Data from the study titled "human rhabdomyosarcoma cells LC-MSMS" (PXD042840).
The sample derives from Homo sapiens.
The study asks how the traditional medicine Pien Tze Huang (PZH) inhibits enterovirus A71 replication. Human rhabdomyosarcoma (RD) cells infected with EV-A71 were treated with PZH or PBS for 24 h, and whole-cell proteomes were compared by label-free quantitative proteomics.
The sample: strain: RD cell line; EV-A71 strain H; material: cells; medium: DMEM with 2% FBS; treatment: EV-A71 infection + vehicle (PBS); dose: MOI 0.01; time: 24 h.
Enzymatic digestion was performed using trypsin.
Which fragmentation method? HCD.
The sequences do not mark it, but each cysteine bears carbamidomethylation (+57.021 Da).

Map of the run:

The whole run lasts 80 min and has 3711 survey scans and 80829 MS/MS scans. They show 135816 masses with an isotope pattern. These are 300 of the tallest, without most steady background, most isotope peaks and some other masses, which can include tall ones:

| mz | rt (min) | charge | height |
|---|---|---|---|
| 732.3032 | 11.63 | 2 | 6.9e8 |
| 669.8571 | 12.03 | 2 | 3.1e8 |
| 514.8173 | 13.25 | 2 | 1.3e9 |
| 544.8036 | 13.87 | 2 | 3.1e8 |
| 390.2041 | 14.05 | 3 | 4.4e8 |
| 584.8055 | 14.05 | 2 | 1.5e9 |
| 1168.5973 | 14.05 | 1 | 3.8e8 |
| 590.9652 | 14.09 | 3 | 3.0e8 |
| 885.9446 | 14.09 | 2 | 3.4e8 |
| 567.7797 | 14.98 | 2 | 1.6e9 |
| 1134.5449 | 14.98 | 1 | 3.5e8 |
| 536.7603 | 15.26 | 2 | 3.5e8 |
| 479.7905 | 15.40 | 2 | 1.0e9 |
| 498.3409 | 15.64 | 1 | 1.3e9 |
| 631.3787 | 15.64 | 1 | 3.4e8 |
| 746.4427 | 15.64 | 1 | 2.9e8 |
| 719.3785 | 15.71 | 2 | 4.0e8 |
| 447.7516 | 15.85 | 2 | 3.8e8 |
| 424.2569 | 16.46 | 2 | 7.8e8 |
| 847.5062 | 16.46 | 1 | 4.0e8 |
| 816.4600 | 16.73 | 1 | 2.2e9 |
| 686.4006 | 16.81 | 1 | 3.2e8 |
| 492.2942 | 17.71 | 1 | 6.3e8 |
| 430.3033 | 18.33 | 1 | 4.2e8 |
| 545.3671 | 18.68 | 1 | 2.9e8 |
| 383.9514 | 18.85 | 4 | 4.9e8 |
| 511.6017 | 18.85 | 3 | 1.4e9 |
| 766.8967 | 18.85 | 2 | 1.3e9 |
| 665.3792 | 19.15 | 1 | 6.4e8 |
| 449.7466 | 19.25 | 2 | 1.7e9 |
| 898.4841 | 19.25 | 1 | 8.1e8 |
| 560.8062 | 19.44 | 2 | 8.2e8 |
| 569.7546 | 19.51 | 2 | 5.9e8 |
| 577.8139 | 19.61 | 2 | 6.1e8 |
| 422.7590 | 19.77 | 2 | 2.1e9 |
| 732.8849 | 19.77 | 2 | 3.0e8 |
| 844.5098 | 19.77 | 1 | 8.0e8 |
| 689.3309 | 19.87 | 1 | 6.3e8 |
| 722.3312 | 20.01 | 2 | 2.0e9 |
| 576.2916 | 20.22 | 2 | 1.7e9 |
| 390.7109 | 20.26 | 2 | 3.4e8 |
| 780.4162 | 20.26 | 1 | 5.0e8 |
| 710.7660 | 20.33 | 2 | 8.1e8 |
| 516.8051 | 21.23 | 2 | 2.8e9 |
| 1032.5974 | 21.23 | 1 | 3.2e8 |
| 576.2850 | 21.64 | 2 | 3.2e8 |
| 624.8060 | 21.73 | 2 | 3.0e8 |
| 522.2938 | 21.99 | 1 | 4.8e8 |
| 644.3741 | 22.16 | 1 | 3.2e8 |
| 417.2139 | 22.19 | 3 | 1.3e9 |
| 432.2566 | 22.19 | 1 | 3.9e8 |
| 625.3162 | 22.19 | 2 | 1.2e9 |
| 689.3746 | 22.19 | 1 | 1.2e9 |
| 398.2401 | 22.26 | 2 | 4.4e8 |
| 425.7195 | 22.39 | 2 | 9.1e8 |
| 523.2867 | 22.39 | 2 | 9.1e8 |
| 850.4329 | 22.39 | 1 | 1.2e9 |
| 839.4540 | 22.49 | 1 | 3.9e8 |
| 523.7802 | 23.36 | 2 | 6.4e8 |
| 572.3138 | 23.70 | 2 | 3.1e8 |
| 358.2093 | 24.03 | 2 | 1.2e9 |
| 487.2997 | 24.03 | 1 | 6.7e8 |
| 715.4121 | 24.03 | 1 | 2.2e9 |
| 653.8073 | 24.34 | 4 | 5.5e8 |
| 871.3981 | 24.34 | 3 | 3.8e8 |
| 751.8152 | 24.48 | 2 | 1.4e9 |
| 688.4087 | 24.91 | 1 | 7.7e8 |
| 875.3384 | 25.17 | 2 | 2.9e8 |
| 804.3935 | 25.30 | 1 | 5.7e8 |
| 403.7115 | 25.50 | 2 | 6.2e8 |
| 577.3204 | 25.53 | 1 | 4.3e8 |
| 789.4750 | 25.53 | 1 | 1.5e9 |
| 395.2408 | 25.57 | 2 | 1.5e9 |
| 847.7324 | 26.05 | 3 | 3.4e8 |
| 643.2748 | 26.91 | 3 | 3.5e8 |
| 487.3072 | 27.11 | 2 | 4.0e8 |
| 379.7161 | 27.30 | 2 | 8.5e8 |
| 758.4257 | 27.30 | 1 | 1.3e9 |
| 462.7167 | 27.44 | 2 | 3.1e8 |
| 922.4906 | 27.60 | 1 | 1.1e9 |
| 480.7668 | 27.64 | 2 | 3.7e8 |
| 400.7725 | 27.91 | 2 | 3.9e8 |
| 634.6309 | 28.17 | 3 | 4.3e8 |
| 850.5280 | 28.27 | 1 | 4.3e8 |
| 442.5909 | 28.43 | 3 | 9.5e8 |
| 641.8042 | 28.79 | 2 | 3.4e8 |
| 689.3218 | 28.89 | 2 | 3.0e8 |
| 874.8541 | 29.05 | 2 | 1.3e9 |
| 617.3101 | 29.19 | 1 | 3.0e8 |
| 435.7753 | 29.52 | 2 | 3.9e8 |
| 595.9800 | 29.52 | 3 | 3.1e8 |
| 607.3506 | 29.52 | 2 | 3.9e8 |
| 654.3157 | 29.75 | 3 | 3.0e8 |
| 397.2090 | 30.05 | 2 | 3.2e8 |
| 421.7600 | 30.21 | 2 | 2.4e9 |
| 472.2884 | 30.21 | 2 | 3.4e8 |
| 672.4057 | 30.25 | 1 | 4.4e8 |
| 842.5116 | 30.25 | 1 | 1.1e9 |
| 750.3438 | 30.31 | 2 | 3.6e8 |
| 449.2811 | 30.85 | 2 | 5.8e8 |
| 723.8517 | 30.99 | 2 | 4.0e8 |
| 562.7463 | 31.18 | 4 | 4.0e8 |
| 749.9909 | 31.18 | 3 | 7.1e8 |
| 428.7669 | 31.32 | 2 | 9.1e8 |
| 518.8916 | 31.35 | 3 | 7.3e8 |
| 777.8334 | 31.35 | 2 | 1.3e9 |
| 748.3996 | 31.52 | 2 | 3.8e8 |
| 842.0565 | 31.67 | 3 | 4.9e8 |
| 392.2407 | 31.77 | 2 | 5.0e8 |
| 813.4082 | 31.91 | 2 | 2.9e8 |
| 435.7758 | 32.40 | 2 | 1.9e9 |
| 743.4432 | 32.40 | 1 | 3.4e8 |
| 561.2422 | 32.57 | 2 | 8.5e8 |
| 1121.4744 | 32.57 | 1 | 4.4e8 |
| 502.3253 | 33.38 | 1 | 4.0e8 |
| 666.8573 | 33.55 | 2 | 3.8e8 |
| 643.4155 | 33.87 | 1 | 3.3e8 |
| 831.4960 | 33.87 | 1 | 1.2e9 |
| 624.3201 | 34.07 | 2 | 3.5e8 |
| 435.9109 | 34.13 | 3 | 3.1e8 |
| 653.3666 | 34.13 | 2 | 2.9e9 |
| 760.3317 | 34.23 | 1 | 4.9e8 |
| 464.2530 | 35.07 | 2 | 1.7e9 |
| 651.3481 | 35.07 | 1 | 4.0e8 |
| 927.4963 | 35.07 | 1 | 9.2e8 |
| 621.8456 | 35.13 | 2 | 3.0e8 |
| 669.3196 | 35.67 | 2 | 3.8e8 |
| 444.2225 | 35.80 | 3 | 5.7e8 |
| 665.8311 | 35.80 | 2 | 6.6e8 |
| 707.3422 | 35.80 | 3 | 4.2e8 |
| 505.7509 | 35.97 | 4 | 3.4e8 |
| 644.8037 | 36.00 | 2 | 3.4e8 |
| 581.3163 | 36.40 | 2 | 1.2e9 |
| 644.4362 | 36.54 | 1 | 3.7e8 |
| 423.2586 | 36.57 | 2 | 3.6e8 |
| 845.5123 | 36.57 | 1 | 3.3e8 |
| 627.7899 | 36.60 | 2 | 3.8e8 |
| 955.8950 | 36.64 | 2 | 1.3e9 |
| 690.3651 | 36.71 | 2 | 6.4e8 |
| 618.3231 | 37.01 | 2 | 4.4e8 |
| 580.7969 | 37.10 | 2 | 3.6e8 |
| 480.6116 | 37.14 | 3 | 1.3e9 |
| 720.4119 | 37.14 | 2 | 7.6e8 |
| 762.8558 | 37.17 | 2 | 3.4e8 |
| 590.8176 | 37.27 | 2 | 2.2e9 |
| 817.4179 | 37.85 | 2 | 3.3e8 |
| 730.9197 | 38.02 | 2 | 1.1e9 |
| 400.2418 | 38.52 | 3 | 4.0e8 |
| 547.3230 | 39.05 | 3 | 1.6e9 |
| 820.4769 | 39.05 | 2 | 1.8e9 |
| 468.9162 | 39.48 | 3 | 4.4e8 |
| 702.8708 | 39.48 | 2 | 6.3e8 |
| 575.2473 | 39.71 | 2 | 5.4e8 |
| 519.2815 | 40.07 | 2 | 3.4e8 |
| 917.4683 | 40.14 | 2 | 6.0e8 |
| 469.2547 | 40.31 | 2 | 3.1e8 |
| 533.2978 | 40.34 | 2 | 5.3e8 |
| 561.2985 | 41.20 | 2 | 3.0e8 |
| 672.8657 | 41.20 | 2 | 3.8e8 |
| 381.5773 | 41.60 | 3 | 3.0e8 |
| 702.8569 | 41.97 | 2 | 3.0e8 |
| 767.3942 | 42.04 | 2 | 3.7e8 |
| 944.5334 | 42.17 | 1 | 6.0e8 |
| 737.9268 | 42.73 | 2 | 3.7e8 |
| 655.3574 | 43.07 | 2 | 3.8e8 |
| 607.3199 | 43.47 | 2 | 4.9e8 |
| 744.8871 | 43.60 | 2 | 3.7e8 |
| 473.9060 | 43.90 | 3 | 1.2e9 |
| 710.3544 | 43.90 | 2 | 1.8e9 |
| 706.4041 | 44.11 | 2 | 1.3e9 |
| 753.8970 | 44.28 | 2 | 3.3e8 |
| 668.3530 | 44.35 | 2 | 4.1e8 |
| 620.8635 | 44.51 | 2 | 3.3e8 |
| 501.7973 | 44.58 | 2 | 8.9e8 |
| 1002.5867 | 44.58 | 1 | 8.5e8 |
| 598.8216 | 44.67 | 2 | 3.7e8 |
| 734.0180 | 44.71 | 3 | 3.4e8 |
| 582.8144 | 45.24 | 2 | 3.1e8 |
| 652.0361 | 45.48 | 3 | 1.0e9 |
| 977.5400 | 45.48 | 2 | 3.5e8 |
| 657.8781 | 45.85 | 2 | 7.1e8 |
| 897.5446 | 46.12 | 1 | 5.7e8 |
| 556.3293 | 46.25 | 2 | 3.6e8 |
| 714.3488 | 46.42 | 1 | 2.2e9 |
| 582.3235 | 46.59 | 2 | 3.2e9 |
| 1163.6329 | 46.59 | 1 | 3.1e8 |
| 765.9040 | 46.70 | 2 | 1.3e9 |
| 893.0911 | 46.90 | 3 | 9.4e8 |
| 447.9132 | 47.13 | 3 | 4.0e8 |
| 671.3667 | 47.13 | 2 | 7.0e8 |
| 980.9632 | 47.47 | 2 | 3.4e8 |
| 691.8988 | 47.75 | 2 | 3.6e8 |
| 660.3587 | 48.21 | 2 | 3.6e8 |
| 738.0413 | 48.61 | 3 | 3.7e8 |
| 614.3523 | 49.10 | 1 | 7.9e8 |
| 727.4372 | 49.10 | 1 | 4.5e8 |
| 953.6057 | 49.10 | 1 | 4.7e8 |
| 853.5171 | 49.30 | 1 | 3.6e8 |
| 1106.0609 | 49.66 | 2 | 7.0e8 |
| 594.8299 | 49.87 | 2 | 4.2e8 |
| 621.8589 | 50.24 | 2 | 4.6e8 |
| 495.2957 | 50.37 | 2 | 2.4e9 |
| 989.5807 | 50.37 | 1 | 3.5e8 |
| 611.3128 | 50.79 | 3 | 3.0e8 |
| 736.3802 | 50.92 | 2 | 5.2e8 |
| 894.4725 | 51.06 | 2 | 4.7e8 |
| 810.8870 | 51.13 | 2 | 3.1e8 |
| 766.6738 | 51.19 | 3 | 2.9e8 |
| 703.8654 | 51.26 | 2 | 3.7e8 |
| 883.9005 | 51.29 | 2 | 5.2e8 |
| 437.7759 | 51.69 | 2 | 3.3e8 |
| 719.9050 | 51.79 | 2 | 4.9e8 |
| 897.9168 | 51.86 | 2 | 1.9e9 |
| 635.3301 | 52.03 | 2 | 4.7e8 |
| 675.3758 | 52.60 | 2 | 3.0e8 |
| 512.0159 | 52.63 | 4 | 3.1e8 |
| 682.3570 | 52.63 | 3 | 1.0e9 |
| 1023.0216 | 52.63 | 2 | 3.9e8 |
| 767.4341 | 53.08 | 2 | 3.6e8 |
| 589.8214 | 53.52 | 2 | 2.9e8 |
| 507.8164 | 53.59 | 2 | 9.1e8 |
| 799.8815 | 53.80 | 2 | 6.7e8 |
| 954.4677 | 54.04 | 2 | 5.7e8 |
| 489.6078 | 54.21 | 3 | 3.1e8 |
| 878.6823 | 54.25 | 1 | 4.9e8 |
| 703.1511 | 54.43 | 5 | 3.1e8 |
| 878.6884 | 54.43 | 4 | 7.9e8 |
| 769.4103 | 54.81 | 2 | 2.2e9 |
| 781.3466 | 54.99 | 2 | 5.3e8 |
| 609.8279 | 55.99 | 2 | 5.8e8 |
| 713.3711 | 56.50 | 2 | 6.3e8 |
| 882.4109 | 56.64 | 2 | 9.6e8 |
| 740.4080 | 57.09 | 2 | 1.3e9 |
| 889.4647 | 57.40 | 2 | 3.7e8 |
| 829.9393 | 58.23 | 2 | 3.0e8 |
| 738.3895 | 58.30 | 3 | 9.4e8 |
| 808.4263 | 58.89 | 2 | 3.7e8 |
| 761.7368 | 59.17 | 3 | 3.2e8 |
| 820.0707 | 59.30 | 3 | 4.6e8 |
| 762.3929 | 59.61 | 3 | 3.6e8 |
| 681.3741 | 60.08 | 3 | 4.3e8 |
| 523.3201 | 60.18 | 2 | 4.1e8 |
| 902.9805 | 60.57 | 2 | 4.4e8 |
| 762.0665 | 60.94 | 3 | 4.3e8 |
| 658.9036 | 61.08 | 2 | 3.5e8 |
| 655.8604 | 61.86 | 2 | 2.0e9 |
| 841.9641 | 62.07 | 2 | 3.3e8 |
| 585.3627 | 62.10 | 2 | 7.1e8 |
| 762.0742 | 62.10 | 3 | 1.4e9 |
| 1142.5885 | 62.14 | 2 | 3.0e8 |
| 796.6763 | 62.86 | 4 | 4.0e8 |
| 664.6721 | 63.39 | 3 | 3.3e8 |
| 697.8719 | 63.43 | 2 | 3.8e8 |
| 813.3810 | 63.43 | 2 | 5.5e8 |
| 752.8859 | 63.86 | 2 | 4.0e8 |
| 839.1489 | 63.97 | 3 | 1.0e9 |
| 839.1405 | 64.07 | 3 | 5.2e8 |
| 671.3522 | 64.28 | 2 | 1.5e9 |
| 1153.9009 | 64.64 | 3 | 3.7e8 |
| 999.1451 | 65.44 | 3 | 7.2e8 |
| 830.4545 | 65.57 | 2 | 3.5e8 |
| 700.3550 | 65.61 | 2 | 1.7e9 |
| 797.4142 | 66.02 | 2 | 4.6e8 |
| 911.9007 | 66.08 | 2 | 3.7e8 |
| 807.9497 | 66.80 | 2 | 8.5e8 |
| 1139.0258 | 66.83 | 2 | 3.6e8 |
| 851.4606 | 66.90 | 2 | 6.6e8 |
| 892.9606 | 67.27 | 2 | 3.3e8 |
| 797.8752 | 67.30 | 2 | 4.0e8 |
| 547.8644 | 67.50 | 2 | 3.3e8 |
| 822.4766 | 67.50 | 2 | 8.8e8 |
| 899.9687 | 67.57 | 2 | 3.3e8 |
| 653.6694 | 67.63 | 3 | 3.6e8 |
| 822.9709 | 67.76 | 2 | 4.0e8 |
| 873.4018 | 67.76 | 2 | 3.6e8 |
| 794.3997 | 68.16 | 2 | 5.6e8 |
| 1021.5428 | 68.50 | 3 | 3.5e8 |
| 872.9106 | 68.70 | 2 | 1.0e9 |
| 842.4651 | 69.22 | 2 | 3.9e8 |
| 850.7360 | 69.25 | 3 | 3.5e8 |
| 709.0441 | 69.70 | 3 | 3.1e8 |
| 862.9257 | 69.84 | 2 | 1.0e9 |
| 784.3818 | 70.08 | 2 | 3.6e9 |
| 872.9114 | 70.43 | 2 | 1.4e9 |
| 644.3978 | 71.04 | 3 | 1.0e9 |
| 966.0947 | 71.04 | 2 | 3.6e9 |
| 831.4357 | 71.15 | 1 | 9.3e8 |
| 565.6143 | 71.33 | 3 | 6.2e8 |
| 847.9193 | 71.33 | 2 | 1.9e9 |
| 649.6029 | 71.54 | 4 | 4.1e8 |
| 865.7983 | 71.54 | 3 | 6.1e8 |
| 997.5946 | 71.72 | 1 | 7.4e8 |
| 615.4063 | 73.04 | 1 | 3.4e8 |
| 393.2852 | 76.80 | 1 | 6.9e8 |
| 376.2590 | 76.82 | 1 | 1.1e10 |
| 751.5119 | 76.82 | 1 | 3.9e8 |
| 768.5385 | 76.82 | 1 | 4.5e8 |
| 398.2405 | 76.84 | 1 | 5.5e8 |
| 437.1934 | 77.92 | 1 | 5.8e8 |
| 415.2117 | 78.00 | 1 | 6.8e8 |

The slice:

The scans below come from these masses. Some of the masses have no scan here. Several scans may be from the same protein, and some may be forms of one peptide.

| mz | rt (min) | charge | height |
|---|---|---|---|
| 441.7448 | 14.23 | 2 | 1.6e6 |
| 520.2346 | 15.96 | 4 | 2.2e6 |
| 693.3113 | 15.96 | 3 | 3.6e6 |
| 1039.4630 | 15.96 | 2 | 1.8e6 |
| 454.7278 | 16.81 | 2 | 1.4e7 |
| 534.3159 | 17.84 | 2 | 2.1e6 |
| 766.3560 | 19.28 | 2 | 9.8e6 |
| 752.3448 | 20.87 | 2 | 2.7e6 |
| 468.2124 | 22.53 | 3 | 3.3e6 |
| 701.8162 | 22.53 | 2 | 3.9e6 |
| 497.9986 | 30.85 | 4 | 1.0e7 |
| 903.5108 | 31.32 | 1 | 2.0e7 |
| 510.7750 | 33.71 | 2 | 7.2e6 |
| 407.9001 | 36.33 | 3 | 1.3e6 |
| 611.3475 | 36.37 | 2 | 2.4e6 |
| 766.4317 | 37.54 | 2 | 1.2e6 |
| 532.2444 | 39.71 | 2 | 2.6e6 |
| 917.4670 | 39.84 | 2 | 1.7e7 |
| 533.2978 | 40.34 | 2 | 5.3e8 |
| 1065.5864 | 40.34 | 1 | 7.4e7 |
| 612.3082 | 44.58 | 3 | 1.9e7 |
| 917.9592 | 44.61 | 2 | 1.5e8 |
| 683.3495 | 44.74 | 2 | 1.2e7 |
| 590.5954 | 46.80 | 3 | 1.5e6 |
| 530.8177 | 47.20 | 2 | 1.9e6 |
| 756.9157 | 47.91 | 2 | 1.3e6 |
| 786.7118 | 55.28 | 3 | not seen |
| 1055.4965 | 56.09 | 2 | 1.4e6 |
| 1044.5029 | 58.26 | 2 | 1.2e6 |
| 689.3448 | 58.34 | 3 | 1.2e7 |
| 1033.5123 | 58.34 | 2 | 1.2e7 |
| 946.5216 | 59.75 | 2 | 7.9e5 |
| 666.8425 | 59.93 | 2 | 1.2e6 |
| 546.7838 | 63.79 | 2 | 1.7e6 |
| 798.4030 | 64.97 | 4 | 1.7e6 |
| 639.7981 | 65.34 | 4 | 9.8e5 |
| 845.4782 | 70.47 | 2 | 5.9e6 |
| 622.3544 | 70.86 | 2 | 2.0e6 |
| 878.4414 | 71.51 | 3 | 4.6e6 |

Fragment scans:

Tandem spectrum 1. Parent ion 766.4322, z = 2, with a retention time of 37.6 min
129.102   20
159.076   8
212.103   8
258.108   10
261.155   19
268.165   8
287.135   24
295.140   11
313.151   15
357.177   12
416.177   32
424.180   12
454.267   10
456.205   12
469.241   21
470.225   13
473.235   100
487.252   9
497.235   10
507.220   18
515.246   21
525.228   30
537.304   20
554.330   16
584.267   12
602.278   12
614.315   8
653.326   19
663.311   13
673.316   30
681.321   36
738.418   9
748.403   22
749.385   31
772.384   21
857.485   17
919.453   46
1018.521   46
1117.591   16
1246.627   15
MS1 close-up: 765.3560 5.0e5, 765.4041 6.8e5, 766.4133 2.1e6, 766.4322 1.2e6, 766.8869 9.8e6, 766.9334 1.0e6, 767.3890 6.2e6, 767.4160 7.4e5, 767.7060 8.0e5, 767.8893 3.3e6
First choice: unknown
Some peaks fit a peptide that may have been co-isolated: TGQEVVFVAEPDNK (2+), giving b2 at 159.076, y2 at 261.155, b3 at 287.135, b4 at 416.177, y4 at 473.235, b5 at 515.246, y5 at 602.278, b6 at 614.315, y6 at 673.316, y7 at 772.384, y8 at 919.453, y9 at 1018.521, y10 at 1117.591, y11 at 1246.627

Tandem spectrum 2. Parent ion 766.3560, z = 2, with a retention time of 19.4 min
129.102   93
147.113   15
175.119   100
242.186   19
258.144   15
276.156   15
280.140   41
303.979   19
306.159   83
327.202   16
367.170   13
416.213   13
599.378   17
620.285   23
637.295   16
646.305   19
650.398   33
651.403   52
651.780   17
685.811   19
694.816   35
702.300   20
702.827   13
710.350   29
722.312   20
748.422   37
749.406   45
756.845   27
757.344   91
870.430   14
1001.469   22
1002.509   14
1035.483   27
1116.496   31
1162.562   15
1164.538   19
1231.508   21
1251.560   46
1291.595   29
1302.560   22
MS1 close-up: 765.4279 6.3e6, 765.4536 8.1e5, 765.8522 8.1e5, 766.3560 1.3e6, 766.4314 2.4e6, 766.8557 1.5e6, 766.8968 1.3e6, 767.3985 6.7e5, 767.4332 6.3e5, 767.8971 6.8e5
First choice: KTAN[+0.9840]DMIHAENMR
How sure: 0.99
What each peak is: y1 at 175.119, y2 at 306.159, b4 at 416.213, y5 at 620.285, y11 2+ at 651.780, y12 2+ at 702.300, y6 at 757.344, y7 at 870.430, y8 at 1001.469, y9 at 1116.496, y10 at 1231.508, y11 at 1302.560

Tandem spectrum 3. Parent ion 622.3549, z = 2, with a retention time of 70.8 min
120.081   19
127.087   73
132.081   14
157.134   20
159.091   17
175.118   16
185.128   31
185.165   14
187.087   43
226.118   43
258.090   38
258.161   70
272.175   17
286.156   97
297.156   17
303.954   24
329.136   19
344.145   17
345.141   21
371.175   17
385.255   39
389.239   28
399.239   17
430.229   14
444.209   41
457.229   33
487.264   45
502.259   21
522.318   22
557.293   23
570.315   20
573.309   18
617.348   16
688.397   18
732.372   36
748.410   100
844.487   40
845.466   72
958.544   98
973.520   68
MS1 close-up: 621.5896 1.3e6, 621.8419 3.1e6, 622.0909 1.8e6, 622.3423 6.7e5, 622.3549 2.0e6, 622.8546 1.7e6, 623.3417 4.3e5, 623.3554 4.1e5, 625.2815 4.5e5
First choice: VWLIDDILEK
How sure: 0.99
What each peak is: imm W at 159.091, a2 at 258.161, b2 at 286.156, internal-IDD at 344.145, y3 at 389.239, b3 at 399.239, internal-LIDD at 457.229, y5 at 617.348, y6 at 732.372, y7 at 845.466, y8 at 958.544

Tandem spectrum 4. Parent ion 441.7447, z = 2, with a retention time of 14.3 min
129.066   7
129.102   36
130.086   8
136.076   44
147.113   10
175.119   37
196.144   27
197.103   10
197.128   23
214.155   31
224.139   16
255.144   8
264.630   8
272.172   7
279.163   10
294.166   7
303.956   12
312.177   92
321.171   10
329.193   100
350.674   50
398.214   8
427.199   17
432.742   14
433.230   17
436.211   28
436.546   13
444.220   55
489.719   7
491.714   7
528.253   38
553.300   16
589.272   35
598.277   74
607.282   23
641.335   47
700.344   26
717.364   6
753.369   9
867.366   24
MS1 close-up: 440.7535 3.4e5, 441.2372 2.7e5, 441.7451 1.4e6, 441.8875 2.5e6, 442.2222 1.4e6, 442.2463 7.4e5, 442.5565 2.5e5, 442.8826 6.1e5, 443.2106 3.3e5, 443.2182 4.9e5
First choice: QIITDHR
How sure: 0.99
What each peak is: y1 at 175.119, a2 at 214.155, b2-H2O at 224.139, y4 2+ at 264.630, y2-H2O at 294.166, y2 at 312.177, y5 2+ at 321.171, y3 at 427.199, precursor-NH3 2+ at 433.230, y4 at 528.253, b5-H2O at 553.300, y5 at 641.335

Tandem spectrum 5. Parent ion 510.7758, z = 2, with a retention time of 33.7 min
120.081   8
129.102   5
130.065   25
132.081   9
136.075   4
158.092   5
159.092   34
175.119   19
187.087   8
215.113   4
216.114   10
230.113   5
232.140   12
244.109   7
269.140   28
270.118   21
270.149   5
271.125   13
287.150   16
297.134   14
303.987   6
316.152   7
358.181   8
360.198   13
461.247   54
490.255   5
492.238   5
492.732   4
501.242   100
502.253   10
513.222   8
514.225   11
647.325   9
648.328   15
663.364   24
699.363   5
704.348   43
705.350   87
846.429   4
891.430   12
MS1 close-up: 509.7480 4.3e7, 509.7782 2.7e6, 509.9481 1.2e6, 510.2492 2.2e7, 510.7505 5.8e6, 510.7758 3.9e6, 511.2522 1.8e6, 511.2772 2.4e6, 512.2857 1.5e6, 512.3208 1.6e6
First choice: no confident match

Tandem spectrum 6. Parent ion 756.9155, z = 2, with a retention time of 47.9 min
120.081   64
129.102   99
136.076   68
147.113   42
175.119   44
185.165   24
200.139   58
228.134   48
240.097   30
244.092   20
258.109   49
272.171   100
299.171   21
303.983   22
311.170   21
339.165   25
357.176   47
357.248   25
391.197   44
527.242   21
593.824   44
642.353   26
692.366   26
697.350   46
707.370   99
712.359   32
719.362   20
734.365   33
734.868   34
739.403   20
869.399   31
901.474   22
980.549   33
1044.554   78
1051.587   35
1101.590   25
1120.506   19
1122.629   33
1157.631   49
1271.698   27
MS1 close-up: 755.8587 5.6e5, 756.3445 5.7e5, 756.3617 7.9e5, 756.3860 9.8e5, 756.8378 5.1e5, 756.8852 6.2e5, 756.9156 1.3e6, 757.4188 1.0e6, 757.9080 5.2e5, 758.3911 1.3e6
First choice: NLYAAN[+0.9840]GIGAVLAHK
How sure: 0.65
What each peak is: y1-H2O at 129.102, imm Y at 136.076, y1 at 147.113, a2 at 200.139, b2 at 228.134, internal-AN[+0.9840]G at 244.092, internal-AAN[+0.9840] at 258.109, internal-GIGA at 299.171, internal-AN[+0.9840]GI at 357.176, b3 at 391.197, y10 at 980.549, y11 at 1051.587, y12 at 1122.629

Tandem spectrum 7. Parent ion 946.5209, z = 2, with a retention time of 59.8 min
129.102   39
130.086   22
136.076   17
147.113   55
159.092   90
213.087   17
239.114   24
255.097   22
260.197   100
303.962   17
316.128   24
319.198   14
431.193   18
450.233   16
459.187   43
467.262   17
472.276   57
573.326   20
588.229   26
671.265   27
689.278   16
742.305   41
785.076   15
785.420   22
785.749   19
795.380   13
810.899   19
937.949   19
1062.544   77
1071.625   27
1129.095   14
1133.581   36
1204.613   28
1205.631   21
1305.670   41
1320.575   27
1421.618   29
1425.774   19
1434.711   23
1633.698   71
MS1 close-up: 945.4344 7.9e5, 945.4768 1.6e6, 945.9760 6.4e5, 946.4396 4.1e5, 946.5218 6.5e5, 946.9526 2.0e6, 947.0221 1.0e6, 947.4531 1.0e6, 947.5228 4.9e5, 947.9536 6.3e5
First choice: [-17.0265]-QKLNPADAPNPVVFVATK
How sure: 0.60
What each peak is: y1-H2O at 129.102, y1-NH3 at 130.086, y1 at 147.113, y3 at 319.198, b4-NH3 at 450.233, b4 at 467.262, y10 at 1071.625, y14 at 1425.774

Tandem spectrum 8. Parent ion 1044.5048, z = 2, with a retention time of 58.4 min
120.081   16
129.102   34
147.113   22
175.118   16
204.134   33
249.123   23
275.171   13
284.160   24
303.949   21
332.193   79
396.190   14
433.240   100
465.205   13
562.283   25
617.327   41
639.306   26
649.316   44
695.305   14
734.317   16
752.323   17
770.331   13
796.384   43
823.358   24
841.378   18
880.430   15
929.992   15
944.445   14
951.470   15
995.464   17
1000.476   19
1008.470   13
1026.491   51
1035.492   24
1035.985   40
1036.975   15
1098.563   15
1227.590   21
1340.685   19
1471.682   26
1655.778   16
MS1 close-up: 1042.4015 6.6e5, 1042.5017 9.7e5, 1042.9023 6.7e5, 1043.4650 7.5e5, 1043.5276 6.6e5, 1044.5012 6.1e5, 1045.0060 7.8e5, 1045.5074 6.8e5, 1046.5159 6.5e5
First choice: no peptide assigned

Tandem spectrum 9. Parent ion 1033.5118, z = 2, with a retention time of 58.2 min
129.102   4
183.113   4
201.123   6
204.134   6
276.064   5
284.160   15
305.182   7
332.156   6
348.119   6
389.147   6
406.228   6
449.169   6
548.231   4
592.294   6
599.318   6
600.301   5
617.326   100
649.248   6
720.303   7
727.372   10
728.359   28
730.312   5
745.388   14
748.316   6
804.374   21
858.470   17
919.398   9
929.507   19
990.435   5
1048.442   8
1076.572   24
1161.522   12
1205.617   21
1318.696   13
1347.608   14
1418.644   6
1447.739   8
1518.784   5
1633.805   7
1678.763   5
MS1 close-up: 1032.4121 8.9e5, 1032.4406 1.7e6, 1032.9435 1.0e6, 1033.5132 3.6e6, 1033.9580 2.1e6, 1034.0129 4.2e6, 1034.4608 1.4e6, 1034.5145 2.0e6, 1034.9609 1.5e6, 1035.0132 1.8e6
First choice: VTTMDAELEFAIQPNTTGK
How sure: 0.99
What each peak is: y1-H2O at 129.102, b2-H2O at 183.113, b2 at 201.123, y2 at 204.134, b3-H2O at 284.160, y3 at 305.182, y4 at 406.228, internal-TTMD at 449.169, b5 at 548.231, y6-H2O at 599.318, y6-NH3 at 600.301, y6 at 617.326, y7-H2O at 727.372, y7-NH3 at 728.359, b7-H2O at 730.312, y7 at 745.388, b7 at 748.316, y8 at 858.470, y9 at 929.507, b9 at 990.435, y10 at 1076.572, y11 at 1205.617, y12 at 1318.696, y13 at 1447.739, y14 at 1518.784, y15 at 1633.805
Probable co-eluting peptide: ICDPYAWLEDPDSEQTK (2+), giving b3 at 389.147, y5 at 592.294, b6 at 720.303, y7 at 804.374, y8 at 919.398, y9 at 1048.442, y10 at 1161.522, y11 at 1347.608, y12 at 1418.644, y14 at 1678.763

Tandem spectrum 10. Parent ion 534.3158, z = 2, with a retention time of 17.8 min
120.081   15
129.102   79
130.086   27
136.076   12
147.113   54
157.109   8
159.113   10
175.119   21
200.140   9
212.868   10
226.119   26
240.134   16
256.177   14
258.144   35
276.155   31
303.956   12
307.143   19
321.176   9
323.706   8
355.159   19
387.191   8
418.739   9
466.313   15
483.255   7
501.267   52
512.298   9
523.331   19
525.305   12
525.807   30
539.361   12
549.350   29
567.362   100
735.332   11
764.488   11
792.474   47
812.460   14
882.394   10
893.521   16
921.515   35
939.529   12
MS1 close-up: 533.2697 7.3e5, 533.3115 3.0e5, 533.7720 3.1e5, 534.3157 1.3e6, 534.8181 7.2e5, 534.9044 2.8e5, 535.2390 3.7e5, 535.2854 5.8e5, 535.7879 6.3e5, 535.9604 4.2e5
First choice: RVPLTPQEK
How sure: 0.99
What each peak is: y1-H2O at 129.102, y1-NH3 at 130.086, y1 at 147.113, internal-PQ at 226.119, b2 at 256.177, y2-H2O at 258.144, y2 at 276.155, b6-H2O 2+ at 323.706, internal-PQE at 355.159, y3-NH3 at 387.191, b4 at 466.313, y4-H2O at 483.255, y4 at 501.267, precursor-H2O 2+ at 525.305, b5-H2O at 549.350, b5 at 567.362, b7 at 792.474, a8 at 893.521, b8 at 921.515

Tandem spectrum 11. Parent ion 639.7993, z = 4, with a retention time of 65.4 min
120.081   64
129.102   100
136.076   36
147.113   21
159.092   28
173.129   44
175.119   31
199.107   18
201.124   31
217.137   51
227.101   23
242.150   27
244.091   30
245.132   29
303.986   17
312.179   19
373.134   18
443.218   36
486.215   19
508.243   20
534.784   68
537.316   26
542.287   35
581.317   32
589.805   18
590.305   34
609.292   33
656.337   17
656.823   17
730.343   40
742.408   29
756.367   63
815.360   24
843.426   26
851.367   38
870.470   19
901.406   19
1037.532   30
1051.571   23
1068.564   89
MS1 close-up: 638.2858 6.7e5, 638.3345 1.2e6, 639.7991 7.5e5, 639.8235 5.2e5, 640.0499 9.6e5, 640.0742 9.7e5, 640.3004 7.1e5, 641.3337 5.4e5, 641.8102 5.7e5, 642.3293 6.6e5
First choice: IKWGDAGAEYVVESTGVFTTMEK and a calcium ion in place of two protons (+37.947 Da), position not fixed by the fragments
How sure: 0.40
What each peak is: imm F at 120.081, y1-H2O at 129.102, imm Y at 136.076, y1 at 147.113, imm W at 159.092, internal-GDA at 244.091, y4 at 508.243, y5 at 609.292, b16 2+ at 851.367

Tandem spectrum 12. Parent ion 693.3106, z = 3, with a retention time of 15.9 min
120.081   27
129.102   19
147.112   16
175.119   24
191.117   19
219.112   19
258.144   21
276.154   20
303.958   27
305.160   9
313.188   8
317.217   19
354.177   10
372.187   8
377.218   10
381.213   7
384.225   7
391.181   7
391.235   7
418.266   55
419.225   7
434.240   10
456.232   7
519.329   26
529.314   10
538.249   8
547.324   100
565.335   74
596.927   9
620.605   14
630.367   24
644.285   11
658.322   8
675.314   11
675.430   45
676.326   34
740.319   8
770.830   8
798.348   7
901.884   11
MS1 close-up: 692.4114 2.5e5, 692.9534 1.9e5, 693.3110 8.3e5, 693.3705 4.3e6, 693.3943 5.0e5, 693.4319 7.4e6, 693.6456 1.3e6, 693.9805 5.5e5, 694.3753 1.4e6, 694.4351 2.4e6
First choice: FAAGHDAEGSHSHVHFDEK
How sure: 0.90
What each peak is: imm F at 120.081, y1-H2O at 129.102, y1 at 147.112, a2 at 191.117, b2 at 219.112, y2-H2O at 258.144, y2 at 276.154, y3 at 391.181, y4 at 538.249, y16 3+ at 596.927, y17 3+ at 620.605, y18 3+ at 644.285, y5 at 675.314, b15 2+ at 770.830, b17 2+ at 901.884

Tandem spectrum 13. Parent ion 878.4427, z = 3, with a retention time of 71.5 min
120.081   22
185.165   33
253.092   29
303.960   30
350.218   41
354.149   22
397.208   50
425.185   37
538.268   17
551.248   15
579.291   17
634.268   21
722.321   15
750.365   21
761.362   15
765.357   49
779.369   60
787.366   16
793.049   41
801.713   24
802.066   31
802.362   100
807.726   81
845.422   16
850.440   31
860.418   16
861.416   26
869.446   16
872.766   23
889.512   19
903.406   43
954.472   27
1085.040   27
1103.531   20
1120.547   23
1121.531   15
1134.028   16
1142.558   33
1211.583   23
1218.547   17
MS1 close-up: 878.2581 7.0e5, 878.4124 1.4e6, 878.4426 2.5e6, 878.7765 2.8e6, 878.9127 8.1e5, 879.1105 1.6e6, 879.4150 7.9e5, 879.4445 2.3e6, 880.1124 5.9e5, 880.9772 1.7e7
First choice: VIHDNFGIVEGLMTTVHAITATQK and a calcium ion in place of two protons (+37.947 Da), position not fixed by the fragments
How sure: 0.35
What each peak is: imm F at 120.081, a2 at 185.165, b3 at 350.218, b5 at 579.291, b7-H2O at 765.357, y22 3+ at 807.726, y23 3+ at 845.422, y16-H2O 2+ at 860.418, y16 2+ at 869.446, precursor-NH3 3+ at 872.766, y18 2+ at 954.472, y20 2+ at 1085.040, b21-H2O 2+ at 1120.547, y21-NH3 2+ at 1134.028, y21 2+ at 1142.558

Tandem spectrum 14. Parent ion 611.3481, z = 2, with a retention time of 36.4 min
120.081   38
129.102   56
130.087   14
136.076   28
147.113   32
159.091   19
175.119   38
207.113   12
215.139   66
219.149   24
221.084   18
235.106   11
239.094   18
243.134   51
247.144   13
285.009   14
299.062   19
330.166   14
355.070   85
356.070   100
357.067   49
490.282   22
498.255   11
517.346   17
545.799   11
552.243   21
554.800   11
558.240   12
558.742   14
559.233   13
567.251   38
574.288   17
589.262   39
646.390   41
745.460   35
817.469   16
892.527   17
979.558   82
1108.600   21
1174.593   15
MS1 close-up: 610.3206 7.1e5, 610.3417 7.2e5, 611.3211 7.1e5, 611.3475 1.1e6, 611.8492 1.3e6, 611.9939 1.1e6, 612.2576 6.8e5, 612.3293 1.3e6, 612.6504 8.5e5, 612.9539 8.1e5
First choice: IESFVETLKR
How sure: 0.99
What each peak is: imm F at 120.081, y1 at 175.119, a2 at 215.139, b2 at 243.134, b3 at 330.166, y8 2+ at 490.282, y4 at 517.346, y9-H2O 2+ at 545.799, y9 2+ at 554.800, y5 at 646.390, y6 at 745.460, y7 at 892.527, y8 at 979.558, y9 at 1108.600

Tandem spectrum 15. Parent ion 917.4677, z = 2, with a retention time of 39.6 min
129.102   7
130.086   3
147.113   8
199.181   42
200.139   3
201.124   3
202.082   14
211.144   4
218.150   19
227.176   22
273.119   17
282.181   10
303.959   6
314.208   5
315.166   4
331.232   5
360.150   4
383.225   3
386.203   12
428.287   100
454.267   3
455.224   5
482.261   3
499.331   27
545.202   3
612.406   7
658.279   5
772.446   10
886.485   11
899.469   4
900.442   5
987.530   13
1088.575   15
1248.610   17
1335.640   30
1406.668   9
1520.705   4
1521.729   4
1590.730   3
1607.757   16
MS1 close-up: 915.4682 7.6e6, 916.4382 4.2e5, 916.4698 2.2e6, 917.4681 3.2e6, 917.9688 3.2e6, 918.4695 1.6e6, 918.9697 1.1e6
First choice: IISNASCTTNCLAPLAK
How sure: 0.99
What each peak is: y1-H2O at 129.102, y1-NH3 at 130.086, y1 at 147.113, a2 at 199.181, y2-H2O at 200.139, y2-NH3 at 201.124, internal-SN at 202.082, internal-PL at 211.144, y2 at 218.150, b2 at 227.176, internal-SNA at 273.119, internal-LAP at 282.181, b3 at 314.208, internal-ISN at 315.166, y3 at 331.232, internal-SNAS at 360.150, internal-ISNA at 386.203, y4 at 428.287, b5-NH3 at 482.261, y5 at 499.331, y6 at 612.406, y7 at 772.446, y8 at 886.485, y9 at 987.530, y10 at 1088.575, y11 at 1248.610, y12 at 1335.640, y14 at 1520.705, y15-NH3 at 1590.730, y15 at 1607.757

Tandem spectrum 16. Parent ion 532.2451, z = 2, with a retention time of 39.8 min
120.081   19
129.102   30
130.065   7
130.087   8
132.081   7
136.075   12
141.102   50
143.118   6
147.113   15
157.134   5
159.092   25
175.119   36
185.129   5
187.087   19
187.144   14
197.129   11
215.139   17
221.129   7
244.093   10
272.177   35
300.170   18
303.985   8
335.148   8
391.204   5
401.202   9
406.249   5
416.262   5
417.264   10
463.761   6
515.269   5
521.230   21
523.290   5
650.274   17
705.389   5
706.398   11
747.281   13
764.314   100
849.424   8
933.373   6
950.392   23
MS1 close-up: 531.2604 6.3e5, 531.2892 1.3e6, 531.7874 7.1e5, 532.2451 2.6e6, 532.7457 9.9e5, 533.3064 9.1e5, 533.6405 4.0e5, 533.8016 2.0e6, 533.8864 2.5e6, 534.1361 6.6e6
First choice: LWNEWCR
How sure: 0.99
What each peak is: imm W at 159.092, y1 at 175.119, internal-NE at 244.093, a2 at 272.177, b2 at 300.170, y2 at 335.148, y3 at 521.230, y4 at 650.274, y5-NH3 at 747.281, y5 at 764.314, y6-NH3 at 933.373, y6 at 950.392

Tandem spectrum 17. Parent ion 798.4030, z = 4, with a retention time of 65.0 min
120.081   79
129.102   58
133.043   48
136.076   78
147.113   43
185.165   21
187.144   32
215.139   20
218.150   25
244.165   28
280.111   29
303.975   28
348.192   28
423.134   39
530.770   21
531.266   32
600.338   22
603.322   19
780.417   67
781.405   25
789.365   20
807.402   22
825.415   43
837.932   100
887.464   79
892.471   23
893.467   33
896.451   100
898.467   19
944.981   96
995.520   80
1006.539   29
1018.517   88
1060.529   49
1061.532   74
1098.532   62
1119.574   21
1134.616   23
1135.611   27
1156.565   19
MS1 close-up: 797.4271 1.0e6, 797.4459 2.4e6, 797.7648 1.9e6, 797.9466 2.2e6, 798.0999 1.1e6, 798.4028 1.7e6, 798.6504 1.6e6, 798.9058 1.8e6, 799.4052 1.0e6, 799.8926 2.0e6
First choice: KLFYSADAVCFDVDSTVIREEGIDELAK
How sure: 0.90
What each peak is: imm F at 120.081, y1-H2O at 129.102, imm C(cam) at 133.043, imm Y at 136.076, y1 at 147.113, y2 at 218.150, internal-CFD at 423.134, y14 2+ at 780.417, b7-H2O at 807.402, b7 at 825.415, y15 2+ at 837.932, y16 2+ at 887.464, b8 at 896.451, y17 2+ at 944.981, b9 at 995.520, y18 2+ at 1018.517, y19 2+ at 1098.532

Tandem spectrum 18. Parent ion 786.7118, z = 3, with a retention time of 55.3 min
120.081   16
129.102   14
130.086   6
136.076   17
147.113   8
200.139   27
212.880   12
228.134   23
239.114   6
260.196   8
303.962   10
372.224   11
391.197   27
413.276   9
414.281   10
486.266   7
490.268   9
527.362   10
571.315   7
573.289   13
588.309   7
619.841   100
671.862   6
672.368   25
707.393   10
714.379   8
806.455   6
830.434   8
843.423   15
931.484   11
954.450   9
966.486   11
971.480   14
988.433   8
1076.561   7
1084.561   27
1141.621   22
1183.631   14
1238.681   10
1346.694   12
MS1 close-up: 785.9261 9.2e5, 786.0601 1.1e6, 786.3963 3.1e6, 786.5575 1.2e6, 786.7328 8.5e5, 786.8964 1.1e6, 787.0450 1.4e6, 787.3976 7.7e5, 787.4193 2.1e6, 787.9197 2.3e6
First choice: TTDTTHLSSTEAFCVFYHLK
How sure: 0.90
What each peak is: imm F at 120.081, y1-H2O at 129.102, y1-NH3 at 130.086, imm Y at 136.076, y1 at 147.113, y2 at 260.196, y5 at 707.393, y6 at 806.455, y7 at 966.486
Probable co-eluting peptide: NIYVLQELDNPGAK (2+), giving b2 at 228.134, y4 at 372.224, b3 at 391.197, y5 at 486.266, b4 at 490.268, y7 at 714.379, y8 at 843.423, y9 at 971.480, y10 at 1084.561, y11 at 1183.631, y12 at 1346.694

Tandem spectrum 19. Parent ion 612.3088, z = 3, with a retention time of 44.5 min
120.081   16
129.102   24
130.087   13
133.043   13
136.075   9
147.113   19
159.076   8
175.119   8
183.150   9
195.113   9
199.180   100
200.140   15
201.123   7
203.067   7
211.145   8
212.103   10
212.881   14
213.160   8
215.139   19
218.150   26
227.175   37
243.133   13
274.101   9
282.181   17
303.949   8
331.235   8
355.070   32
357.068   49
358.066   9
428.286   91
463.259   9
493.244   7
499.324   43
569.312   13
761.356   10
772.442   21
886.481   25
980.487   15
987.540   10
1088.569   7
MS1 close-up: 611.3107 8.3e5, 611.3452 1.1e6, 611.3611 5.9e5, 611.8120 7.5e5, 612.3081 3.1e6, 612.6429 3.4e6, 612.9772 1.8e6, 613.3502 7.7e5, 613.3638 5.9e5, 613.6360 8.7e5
Compared with scan 15, the neutral mass is about 0.98 Da heavier. Shared peaks include that scan's y1, y2, y3, y4, y5, y7, y8 and y10.
First choice: IISN[+0.9840]ASCTTNCLAPLAK
How sure: 0.95
What each peak is: y1-H2O at 129.102, y1-NH3 at 130.087, imm C(cam) at 133.043, y1 at 147.113, internal-AS at 159.076, internal-PL-CO at 183.150, a2 at 199.180, y2-H2O at 200.140, y2-NH3 at 201.123, internal-SN[+0.9840] at 203.067, internal-PL at 211.145, y2 at 218.150, b2 at 227.175, internal-SN[+0.9840]A at 274.101, internal-LAP at 282.181, y3 at 331.235, y4 at 428.286, y5 at 499.324, y14 2+ at 761.356, y7 at 772.442, y8 at 886.481, y10 at 1088.569

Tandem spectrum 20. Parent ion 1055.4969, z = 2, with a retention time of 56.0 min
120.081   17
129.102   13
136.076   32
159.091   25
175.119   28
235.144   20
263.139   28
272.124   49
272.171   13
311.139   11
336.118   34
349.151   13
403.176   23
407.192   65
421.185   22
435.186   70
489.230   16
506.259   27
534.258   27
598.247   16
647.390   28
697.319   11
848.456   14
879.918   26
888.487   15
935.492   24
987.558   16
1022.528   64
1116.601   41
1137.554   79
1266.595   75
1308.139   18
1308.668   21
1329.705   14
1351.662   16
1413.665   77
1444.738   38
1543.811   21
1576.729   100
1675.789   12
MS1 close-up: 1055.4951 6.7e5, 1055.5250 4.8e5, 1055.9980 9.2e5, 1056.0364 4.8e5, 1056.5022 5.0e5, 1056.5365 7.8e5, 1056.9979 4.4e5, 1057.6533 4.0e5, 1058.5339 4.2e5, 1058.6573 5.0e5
First choice: VGDYVYFEN[+0.9840]SSSNPYLVR
How sure: 0.99
What each peak is: imm F at 120.081, a2 at 129.102, imm Y at 136.076, y1 at 175.119, internal-YV-CO at 235.144, internal-YV at 263.139, b3 at 272.124, internal-YF at 311.139, internal-GDY at 336.118, a4 at 407.192, b4 at 435.186, a5 at 506.259, b5 at 534.258, y5 at 647.390, b6 at 697.319, y7 at 848.456, y8 at 935.492, y9 at 1022.528, y10 at 1137.554, y11 at 1266.595, y12 at 1413.665, y13 at 1576.729, y14 at 1675.789

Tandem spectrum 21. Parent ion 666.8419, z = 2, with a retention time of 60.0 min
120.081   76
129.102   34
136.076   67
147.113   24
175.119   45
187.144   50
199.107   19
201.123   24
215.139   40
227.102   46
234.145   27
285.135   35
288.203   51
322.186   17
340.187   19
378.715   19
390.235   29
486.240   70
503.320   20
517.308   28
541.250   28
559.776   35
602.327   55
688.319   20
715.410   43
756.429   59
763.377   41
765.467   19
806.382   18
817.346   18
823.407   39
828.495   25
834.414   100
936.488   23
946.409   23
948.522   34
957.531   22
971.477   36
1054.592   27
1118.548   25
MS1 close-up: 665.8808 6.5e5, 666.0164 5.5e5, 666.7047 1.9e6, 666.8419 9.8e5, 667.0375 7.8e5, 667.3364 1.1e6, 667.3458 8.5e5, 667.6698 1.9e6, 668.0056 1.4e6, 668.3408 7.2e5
First choice: TLFHAMDTLQR
How sure: 0.99
What each peak is: imm F at 120.081, y1 at 175.119, a2 at 187.144, b2 at 215.139, y8 2+ at 486.240, y4 at 517.308, y9 2+ at 559.776, y6 at 763.377, y7 at 834.414, y8 at 971.477, y9 at 1118.548

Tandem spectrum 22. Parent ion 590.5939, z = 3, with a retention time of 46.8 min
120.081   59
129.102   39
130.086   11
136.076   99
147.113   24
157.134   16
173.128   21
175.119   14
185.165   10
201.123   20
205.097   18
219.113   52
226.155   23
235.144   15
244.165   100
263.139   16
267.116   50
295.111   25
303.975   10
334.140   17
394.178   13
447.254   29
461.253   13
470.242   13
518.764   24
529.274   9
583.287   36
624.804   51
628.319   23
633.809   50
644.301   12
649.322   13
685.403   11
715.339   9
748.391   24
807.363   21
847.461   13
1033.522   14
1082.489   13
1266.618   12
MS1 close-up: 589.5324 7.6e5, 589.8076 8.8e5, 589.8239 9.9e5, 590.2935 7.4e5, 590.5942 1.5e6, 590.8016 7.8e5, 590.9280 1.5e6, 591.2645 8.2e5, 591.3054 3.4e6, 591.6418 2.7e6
First choice: YMVYMFQYDSTHGK
How sure: 0.99
What each peak is: imm F at 120.081, y1-H2O at 129.102, y1-NH3 at 130.086, imm Y at 136.076, y1 at 147.113, a2 at 267.116, b2 at 295.111, b3 at 394.178, y5 at 529.274, y6 at 644.301, y7 at 807.363, y9 at 1082.489

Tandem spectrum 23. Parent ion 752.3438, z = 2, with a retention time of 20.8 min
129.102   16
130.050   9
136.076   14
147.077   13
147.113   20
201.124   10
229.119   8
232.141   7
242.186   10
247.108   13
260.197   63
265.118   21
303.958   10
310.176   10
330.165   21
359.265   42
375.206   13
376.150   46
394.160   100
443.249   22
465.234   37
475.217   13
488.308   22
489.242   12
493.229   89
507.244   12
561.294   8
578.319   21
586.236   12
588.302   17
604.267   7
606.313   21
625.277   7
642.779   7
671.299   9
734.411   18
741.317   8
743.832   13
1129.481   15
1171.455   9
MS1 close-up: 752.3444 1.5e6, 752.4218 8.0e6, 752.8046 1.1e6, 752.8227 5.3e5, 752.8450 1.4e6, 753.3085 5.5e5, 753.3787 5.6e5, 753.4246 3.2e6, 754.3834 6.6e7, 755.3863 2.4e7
First choice: EREDEELNNPMK
How sure: 0.90
What each peak is: y1-H2O at 129.102, y1 at 147.113, y3 at 375.206, y4 at 489.242, precursor-NH3 2+ at 743.832, b9 at 1129.481

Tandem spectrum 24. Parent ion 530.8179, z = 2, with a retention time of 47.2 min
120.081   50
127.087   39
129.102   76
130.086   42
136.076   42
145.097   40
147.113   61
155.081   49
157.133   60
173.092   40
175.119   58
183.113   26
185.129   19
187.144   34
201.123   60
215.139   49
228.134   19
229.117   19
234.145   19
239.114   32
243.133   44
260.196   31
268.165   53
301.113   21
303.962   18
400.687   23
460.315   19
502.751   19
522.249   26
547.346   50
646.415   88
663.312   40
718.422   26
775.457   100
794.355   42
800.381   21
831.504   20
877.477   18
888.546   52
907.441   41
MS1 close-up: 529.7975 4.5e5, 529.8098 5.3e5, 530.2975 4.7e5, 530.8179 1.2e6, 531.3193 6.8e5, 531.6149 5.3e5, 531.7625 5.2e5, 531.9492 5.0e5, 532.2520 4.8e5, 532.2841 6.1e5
First choice: ATLEVSSIIK
How sure: 0.99
What each peak is: y1-H2O at 129.102, y1-NH3 at 130.086, a2 at 145.097, y1 at 147.113, b2-H2O at 155.081, b2 at 173.092, y2 at 260.196, b3-H2O at 268.165, y4 at 460.315, y5 at 547.346, y6 at 646.415, y7 at 775.457, y8 at 888.546

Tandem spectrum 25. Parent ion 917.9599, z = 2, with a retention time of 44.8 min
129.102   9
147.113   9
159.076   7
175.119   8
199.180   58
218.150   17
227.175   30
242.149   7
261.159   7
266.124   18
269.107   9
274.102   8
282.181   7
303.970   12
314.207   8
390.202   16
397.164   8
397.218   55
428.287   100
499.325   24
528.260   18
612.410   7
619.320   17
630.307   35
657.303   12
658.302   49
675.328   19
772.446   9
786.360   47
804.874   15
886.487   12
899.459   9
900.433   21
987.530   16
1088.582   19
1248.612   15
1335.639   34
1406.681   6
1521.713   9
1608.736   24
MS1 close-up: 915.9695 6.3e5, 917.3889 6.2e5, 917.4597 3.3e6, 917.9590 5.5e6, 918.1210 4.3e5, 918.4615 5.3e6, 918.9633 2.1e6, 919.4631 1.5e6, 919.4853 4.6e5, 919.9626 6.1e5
Same neutral mass as scan 19, at another charge and at about the same time. Recurring here: scan 19's b2, y1, y2, y4, y5, y7, y8 and y10.
First choice: IISN[+0.9840]ASCTTNCLAPLAK
How sure: 0.99
What each peak is: y1-H2O at 129.102, y1 at 147.113, internal-AS at 159.076, a2 at 199.180, y2 at 218.150, b2 at 227.175, internal-SN[+0.9840]A at 274.102, internal-LAP at 282.181, b3 at 314.207, y4 at 428.287, y5 at 499.325, y6 at 612.410, y7 at 772.446, y15 2+ at 804.874, y8 at 886.487, y9 at 987.530, y10 at 1088.582, y11 at 1248.612, y12 at 1335.639, y13 at 1406.681, y14 at 1521.713, y15 at 1608.736

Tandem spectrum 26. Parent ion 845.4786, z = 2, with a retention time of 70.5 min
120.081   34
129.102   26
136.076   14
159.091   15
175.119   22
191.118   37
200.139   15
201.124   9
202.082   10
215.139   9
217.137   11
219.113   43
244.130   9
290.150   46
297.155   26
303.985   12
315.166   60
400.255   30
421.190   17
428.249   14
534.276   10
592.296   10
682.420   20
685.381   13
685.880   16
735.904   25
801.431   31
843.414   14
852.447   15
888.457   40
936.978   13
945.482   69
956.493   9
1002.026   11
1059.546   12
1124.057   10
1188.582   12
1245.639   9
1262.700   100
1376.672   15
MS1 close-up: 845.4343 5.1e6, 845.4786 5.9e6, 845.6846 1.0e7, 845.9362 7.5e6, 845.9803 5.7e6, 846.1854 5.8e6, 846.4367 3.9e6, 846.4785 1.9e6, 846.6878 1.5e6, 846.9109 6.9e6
First choice: ISNIPSLIFLDATTGK
How sure: 0.90
What each peak is: imm F at 120.081, y1-H2O at 129.102, b2 at 201.124, b3-H2O at 297.155, b3 at 315.166, a4 at 400.255, b4 at 428.249, y6 at 592.296, y8 at 852.447, y12 at 1262.700

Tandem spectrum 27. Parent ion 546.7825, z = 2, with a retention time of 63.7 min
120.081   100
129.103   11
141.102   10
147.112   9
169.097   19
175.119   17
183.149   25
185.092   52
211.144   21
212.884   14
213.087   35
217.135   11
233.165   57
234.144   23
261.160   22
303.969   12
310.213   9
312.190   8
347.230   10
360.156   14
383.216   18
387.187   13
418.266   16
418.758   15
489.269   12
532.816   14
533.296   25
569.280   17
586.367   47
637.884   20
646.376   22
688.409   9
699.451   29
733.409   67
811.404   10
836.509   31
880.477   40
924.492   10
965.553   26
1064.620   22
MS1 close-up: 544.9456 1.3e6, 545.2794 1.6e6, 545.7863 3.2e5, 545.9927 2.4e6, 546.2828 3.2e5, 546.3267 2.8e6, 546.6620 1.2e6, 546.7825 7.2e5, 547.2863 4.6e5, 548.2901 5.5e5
First choice: DPFSLDALSK
How sure: 0.99
What each peak is: imm F at 120.081, y1-H2O at 129.103, y1 at 147.112, a2 at 185.092, b2 at 213.087, y2 at 234.144, y3 at 347.230, b3 at 360.156, internal-SLDA at 387.187, y4 at 418.266, y9 2+ at 489.269, y5 at 533.296, y6 at 646.376, y7 at 733.409, y8 at 880.477

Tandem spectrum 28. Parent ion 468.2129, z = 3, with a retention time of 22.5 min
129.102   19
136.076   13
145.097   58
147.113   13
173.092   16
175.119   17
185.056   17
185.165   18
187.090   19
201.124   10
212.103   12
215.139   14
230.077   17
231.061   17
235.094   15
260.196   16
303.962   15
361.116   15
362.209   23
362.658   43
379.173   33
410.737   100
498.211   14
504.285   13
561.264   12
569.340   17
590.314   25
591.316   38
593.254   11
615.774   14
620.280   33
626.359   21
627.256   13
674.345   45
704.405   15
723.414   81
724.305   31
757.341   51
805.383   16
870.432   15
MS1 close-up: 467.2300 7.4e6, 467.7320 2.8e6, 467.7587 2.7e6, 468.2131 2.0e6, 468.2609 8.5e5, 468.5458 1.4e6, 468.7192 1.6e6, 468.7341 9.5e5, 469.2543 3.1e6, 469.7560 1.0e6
Against scan 2, this peptide measures about 129.08 Da lighter. The peaks in common include scan 2's y1, y5, y6 and y7.
First choice: TANDMIHAENMR
How sure: 0.90
What each peak is: a2 at 145.097, b2 at 173.092, y1 at 175.119, internal-NDM at 361.116, y6 2+ at 379.173, y10 2+ at 615.774, y5 at 620.280, y6 at 757.341, y7 at 870.432

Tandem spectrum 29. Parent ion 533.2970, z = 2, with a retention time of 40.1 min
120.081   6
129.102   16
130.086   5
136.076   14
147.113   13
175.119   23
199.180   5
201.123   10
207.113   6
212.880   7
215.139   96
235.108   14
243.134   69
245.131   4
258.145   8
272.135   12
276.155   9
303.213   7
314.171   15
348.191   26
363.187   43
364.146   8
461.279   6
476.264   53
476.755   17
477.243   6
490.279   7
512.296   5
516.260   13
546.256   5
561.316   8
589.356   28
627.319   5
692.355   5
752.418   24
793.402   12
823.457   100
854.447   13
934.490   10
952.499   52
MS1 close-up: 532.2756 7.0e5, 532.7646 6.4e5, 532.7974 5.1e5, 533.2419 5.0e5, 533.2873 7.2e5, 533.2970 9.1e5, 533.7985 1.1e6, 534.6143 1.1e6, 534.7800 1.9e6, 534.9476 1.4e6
Relative to scan 14, the neutral mass is about 156.10 Da lighter. Recurring here: scan 14's b2. Shifted by that mass, divided by the ion's charge: scan 14's y6 to 589.356 (y5 here), y8 to 823.457 (y7 here), y9 to 952.499 (y8 here), y9 2+ to 476.755 (y8 2+ here).
First choice: IESFVETLK
How sure: 0.98
What each peak is: imm F at 120.081, y1-H2O at 129.102, y1-NH3 at 130.086, y1 at 147.113, internal-SF-CO at 207.113, a2 at 215.139, internal-SF at 235.108, b2 at 243.134, y8 2+ at 476.755, y5 at 589.356, y7 at 823.457, y8-H2O at 934.490, y8 at 952.499

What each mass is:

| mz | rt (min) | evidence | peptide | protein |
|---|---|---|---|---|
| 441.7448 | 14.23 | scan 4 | QIITDHR | EIF2B2 |
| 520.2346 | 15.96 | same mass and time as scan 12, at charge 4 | FAAGHDAEGSHSHVHFDEK | ADISSP |
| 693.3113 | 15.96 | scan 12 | FAAGHDAEGSHSHVHFDEK | ADISSP |
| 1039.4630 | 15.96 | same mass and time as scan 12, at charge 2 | FAAGHDAEGSHSHVHFDEK | ADISSP |
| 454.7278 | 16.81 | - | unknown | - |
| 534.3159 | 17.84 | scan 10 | RVPLTPQEK | GALNT7 |
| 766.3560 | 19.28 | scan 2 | KTAN[+0.9840]DMIHAENMR | MSN |
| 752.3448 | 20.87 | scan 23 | EREDEELNNPMK | YJU2 |
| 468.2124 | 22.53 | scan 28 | TANDMIHAENMR | MSN |
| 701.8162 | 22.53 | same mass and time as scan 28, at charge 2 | TANDMIHAENMR | MSN |
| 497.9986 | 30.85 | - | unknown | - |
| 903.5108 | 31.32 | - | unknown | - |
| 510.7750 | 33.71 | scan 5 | unknown | - |
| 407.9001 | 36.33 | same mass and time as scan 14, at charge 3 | IESFVETLKR | EIF2B2 |
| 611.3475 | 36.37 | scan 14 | IESFVETLKR | EIF2B2 |
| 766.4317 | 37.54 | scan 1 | unknown | - |
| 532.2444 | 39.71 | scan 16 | LWNEWCR | PSMG1 |
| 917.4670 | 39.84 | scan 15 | IISNASCTTNCLAPLAK | GAPDH |
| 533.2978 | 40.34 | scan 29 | IESFVETLK | EIF2B2 |
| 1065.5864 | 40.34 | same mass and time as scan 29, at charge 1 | IESFVETLK | EIF2B2 |
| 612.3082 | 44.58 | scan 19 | IISN[+0.9840]ASCTTNCLAPLAK | GAPDH |
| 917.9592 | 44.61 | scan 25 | IISN[+0.9840]ASCTTNCLAPLAK | GAPDH |
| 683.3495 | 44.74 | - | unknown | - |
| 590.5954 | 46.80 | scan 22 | YMVYMFQYDSTHGK | GAPDH |
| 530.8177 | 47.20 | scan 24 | ATLEVSSIIK | ARFGAP3 |
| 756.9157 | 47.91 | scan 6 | NLYAAN[+0.9840]GIGAVLAHK (uncertain) | CTR9, if the peptide is right |
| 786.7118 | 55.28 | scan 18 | TTDTTHLSSTEAFCVFYHLK | PSMG1 |
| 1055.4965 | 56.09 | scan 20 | VGDYVYFEN[+0.9840]SSSNPYLVR | MTA2 |
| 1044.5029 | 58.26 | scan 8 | unknown | - |
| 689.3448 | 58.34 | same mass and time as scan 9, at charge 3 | VTTMDAELEFAIQPNTTGK | MSN (or a close relative) |
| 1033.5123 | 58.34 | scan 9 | VTTMDAELEFAIQPNTTGK | MSN (or a close relative) |
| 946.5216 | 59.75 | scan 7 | [-17.0265]-QKLNPADAPNPVVFVATK (uncertain) | MTA2, if the peptide is right |
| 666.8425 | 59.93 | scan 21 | TLFHAMDTLQR | MTA2 |
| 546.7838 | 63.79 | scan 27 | DPFSLDALSK | CCT6A |
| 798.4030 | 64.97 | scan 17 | KLFYSADAVCFDVDSTVIREEGIDELAK | PSPH |
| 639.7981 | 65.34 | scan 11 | IKWGDAGAEYVVESTGVFTTMEK and a calcium ion in place of two protons (+37.947 Da), position not fixed by the fragments (only a guess) | GAPDH, if the peptide is right |
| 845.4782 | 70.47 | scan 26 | ISNIPSLIFLDATTGK | NXN |
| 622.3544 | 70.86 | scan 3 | VWLIDDILEK | PUS1 |
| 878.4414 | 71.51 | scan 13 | VIHDNFGIVEGLMTTVHAITATQK, carrying a calcium ion in place of two protons (+37.947 Da) at an undetermined site (only a guess) | GAPDH, if the peptide is right |

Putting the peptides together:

- Scans 2, 9 and 28: 3 peptides of Moesin (MSN, P26038). These scans cover residues 9-27 and 538-550 of its 577 residues. 1 of the peptides could also come from a close relative.
- Scans 4, 14 and 29: 3 peptides of Translation initiation factor eIF2B subunit beta (EIF2B2, P49770). These scans cover residues 15-24 and 44-50 of its 351 residues.
- Scans 15, 19, 22 and 25: 2 peptides of Glyceraldehyde-3-phosphate dehydrogenase (GAPDH, P04406). These scans cover residues 42-55 and 146-162 of its 335 residues. Scans 11 and 13 may belong here too.
- Scans 16 and 18: 2 peptides of Proteasome assembly chaperone 1 (PSMG1, O95456). These scans cover residues 101-127 of its 288 residues.
- Scans 20 and 21: 2 peptides of Metastasis-associated protein MTA2 (MTA2, O94776). These scans cover residues 8-25 and 230-240 of its 668 residues. Scan 7 may belong here too.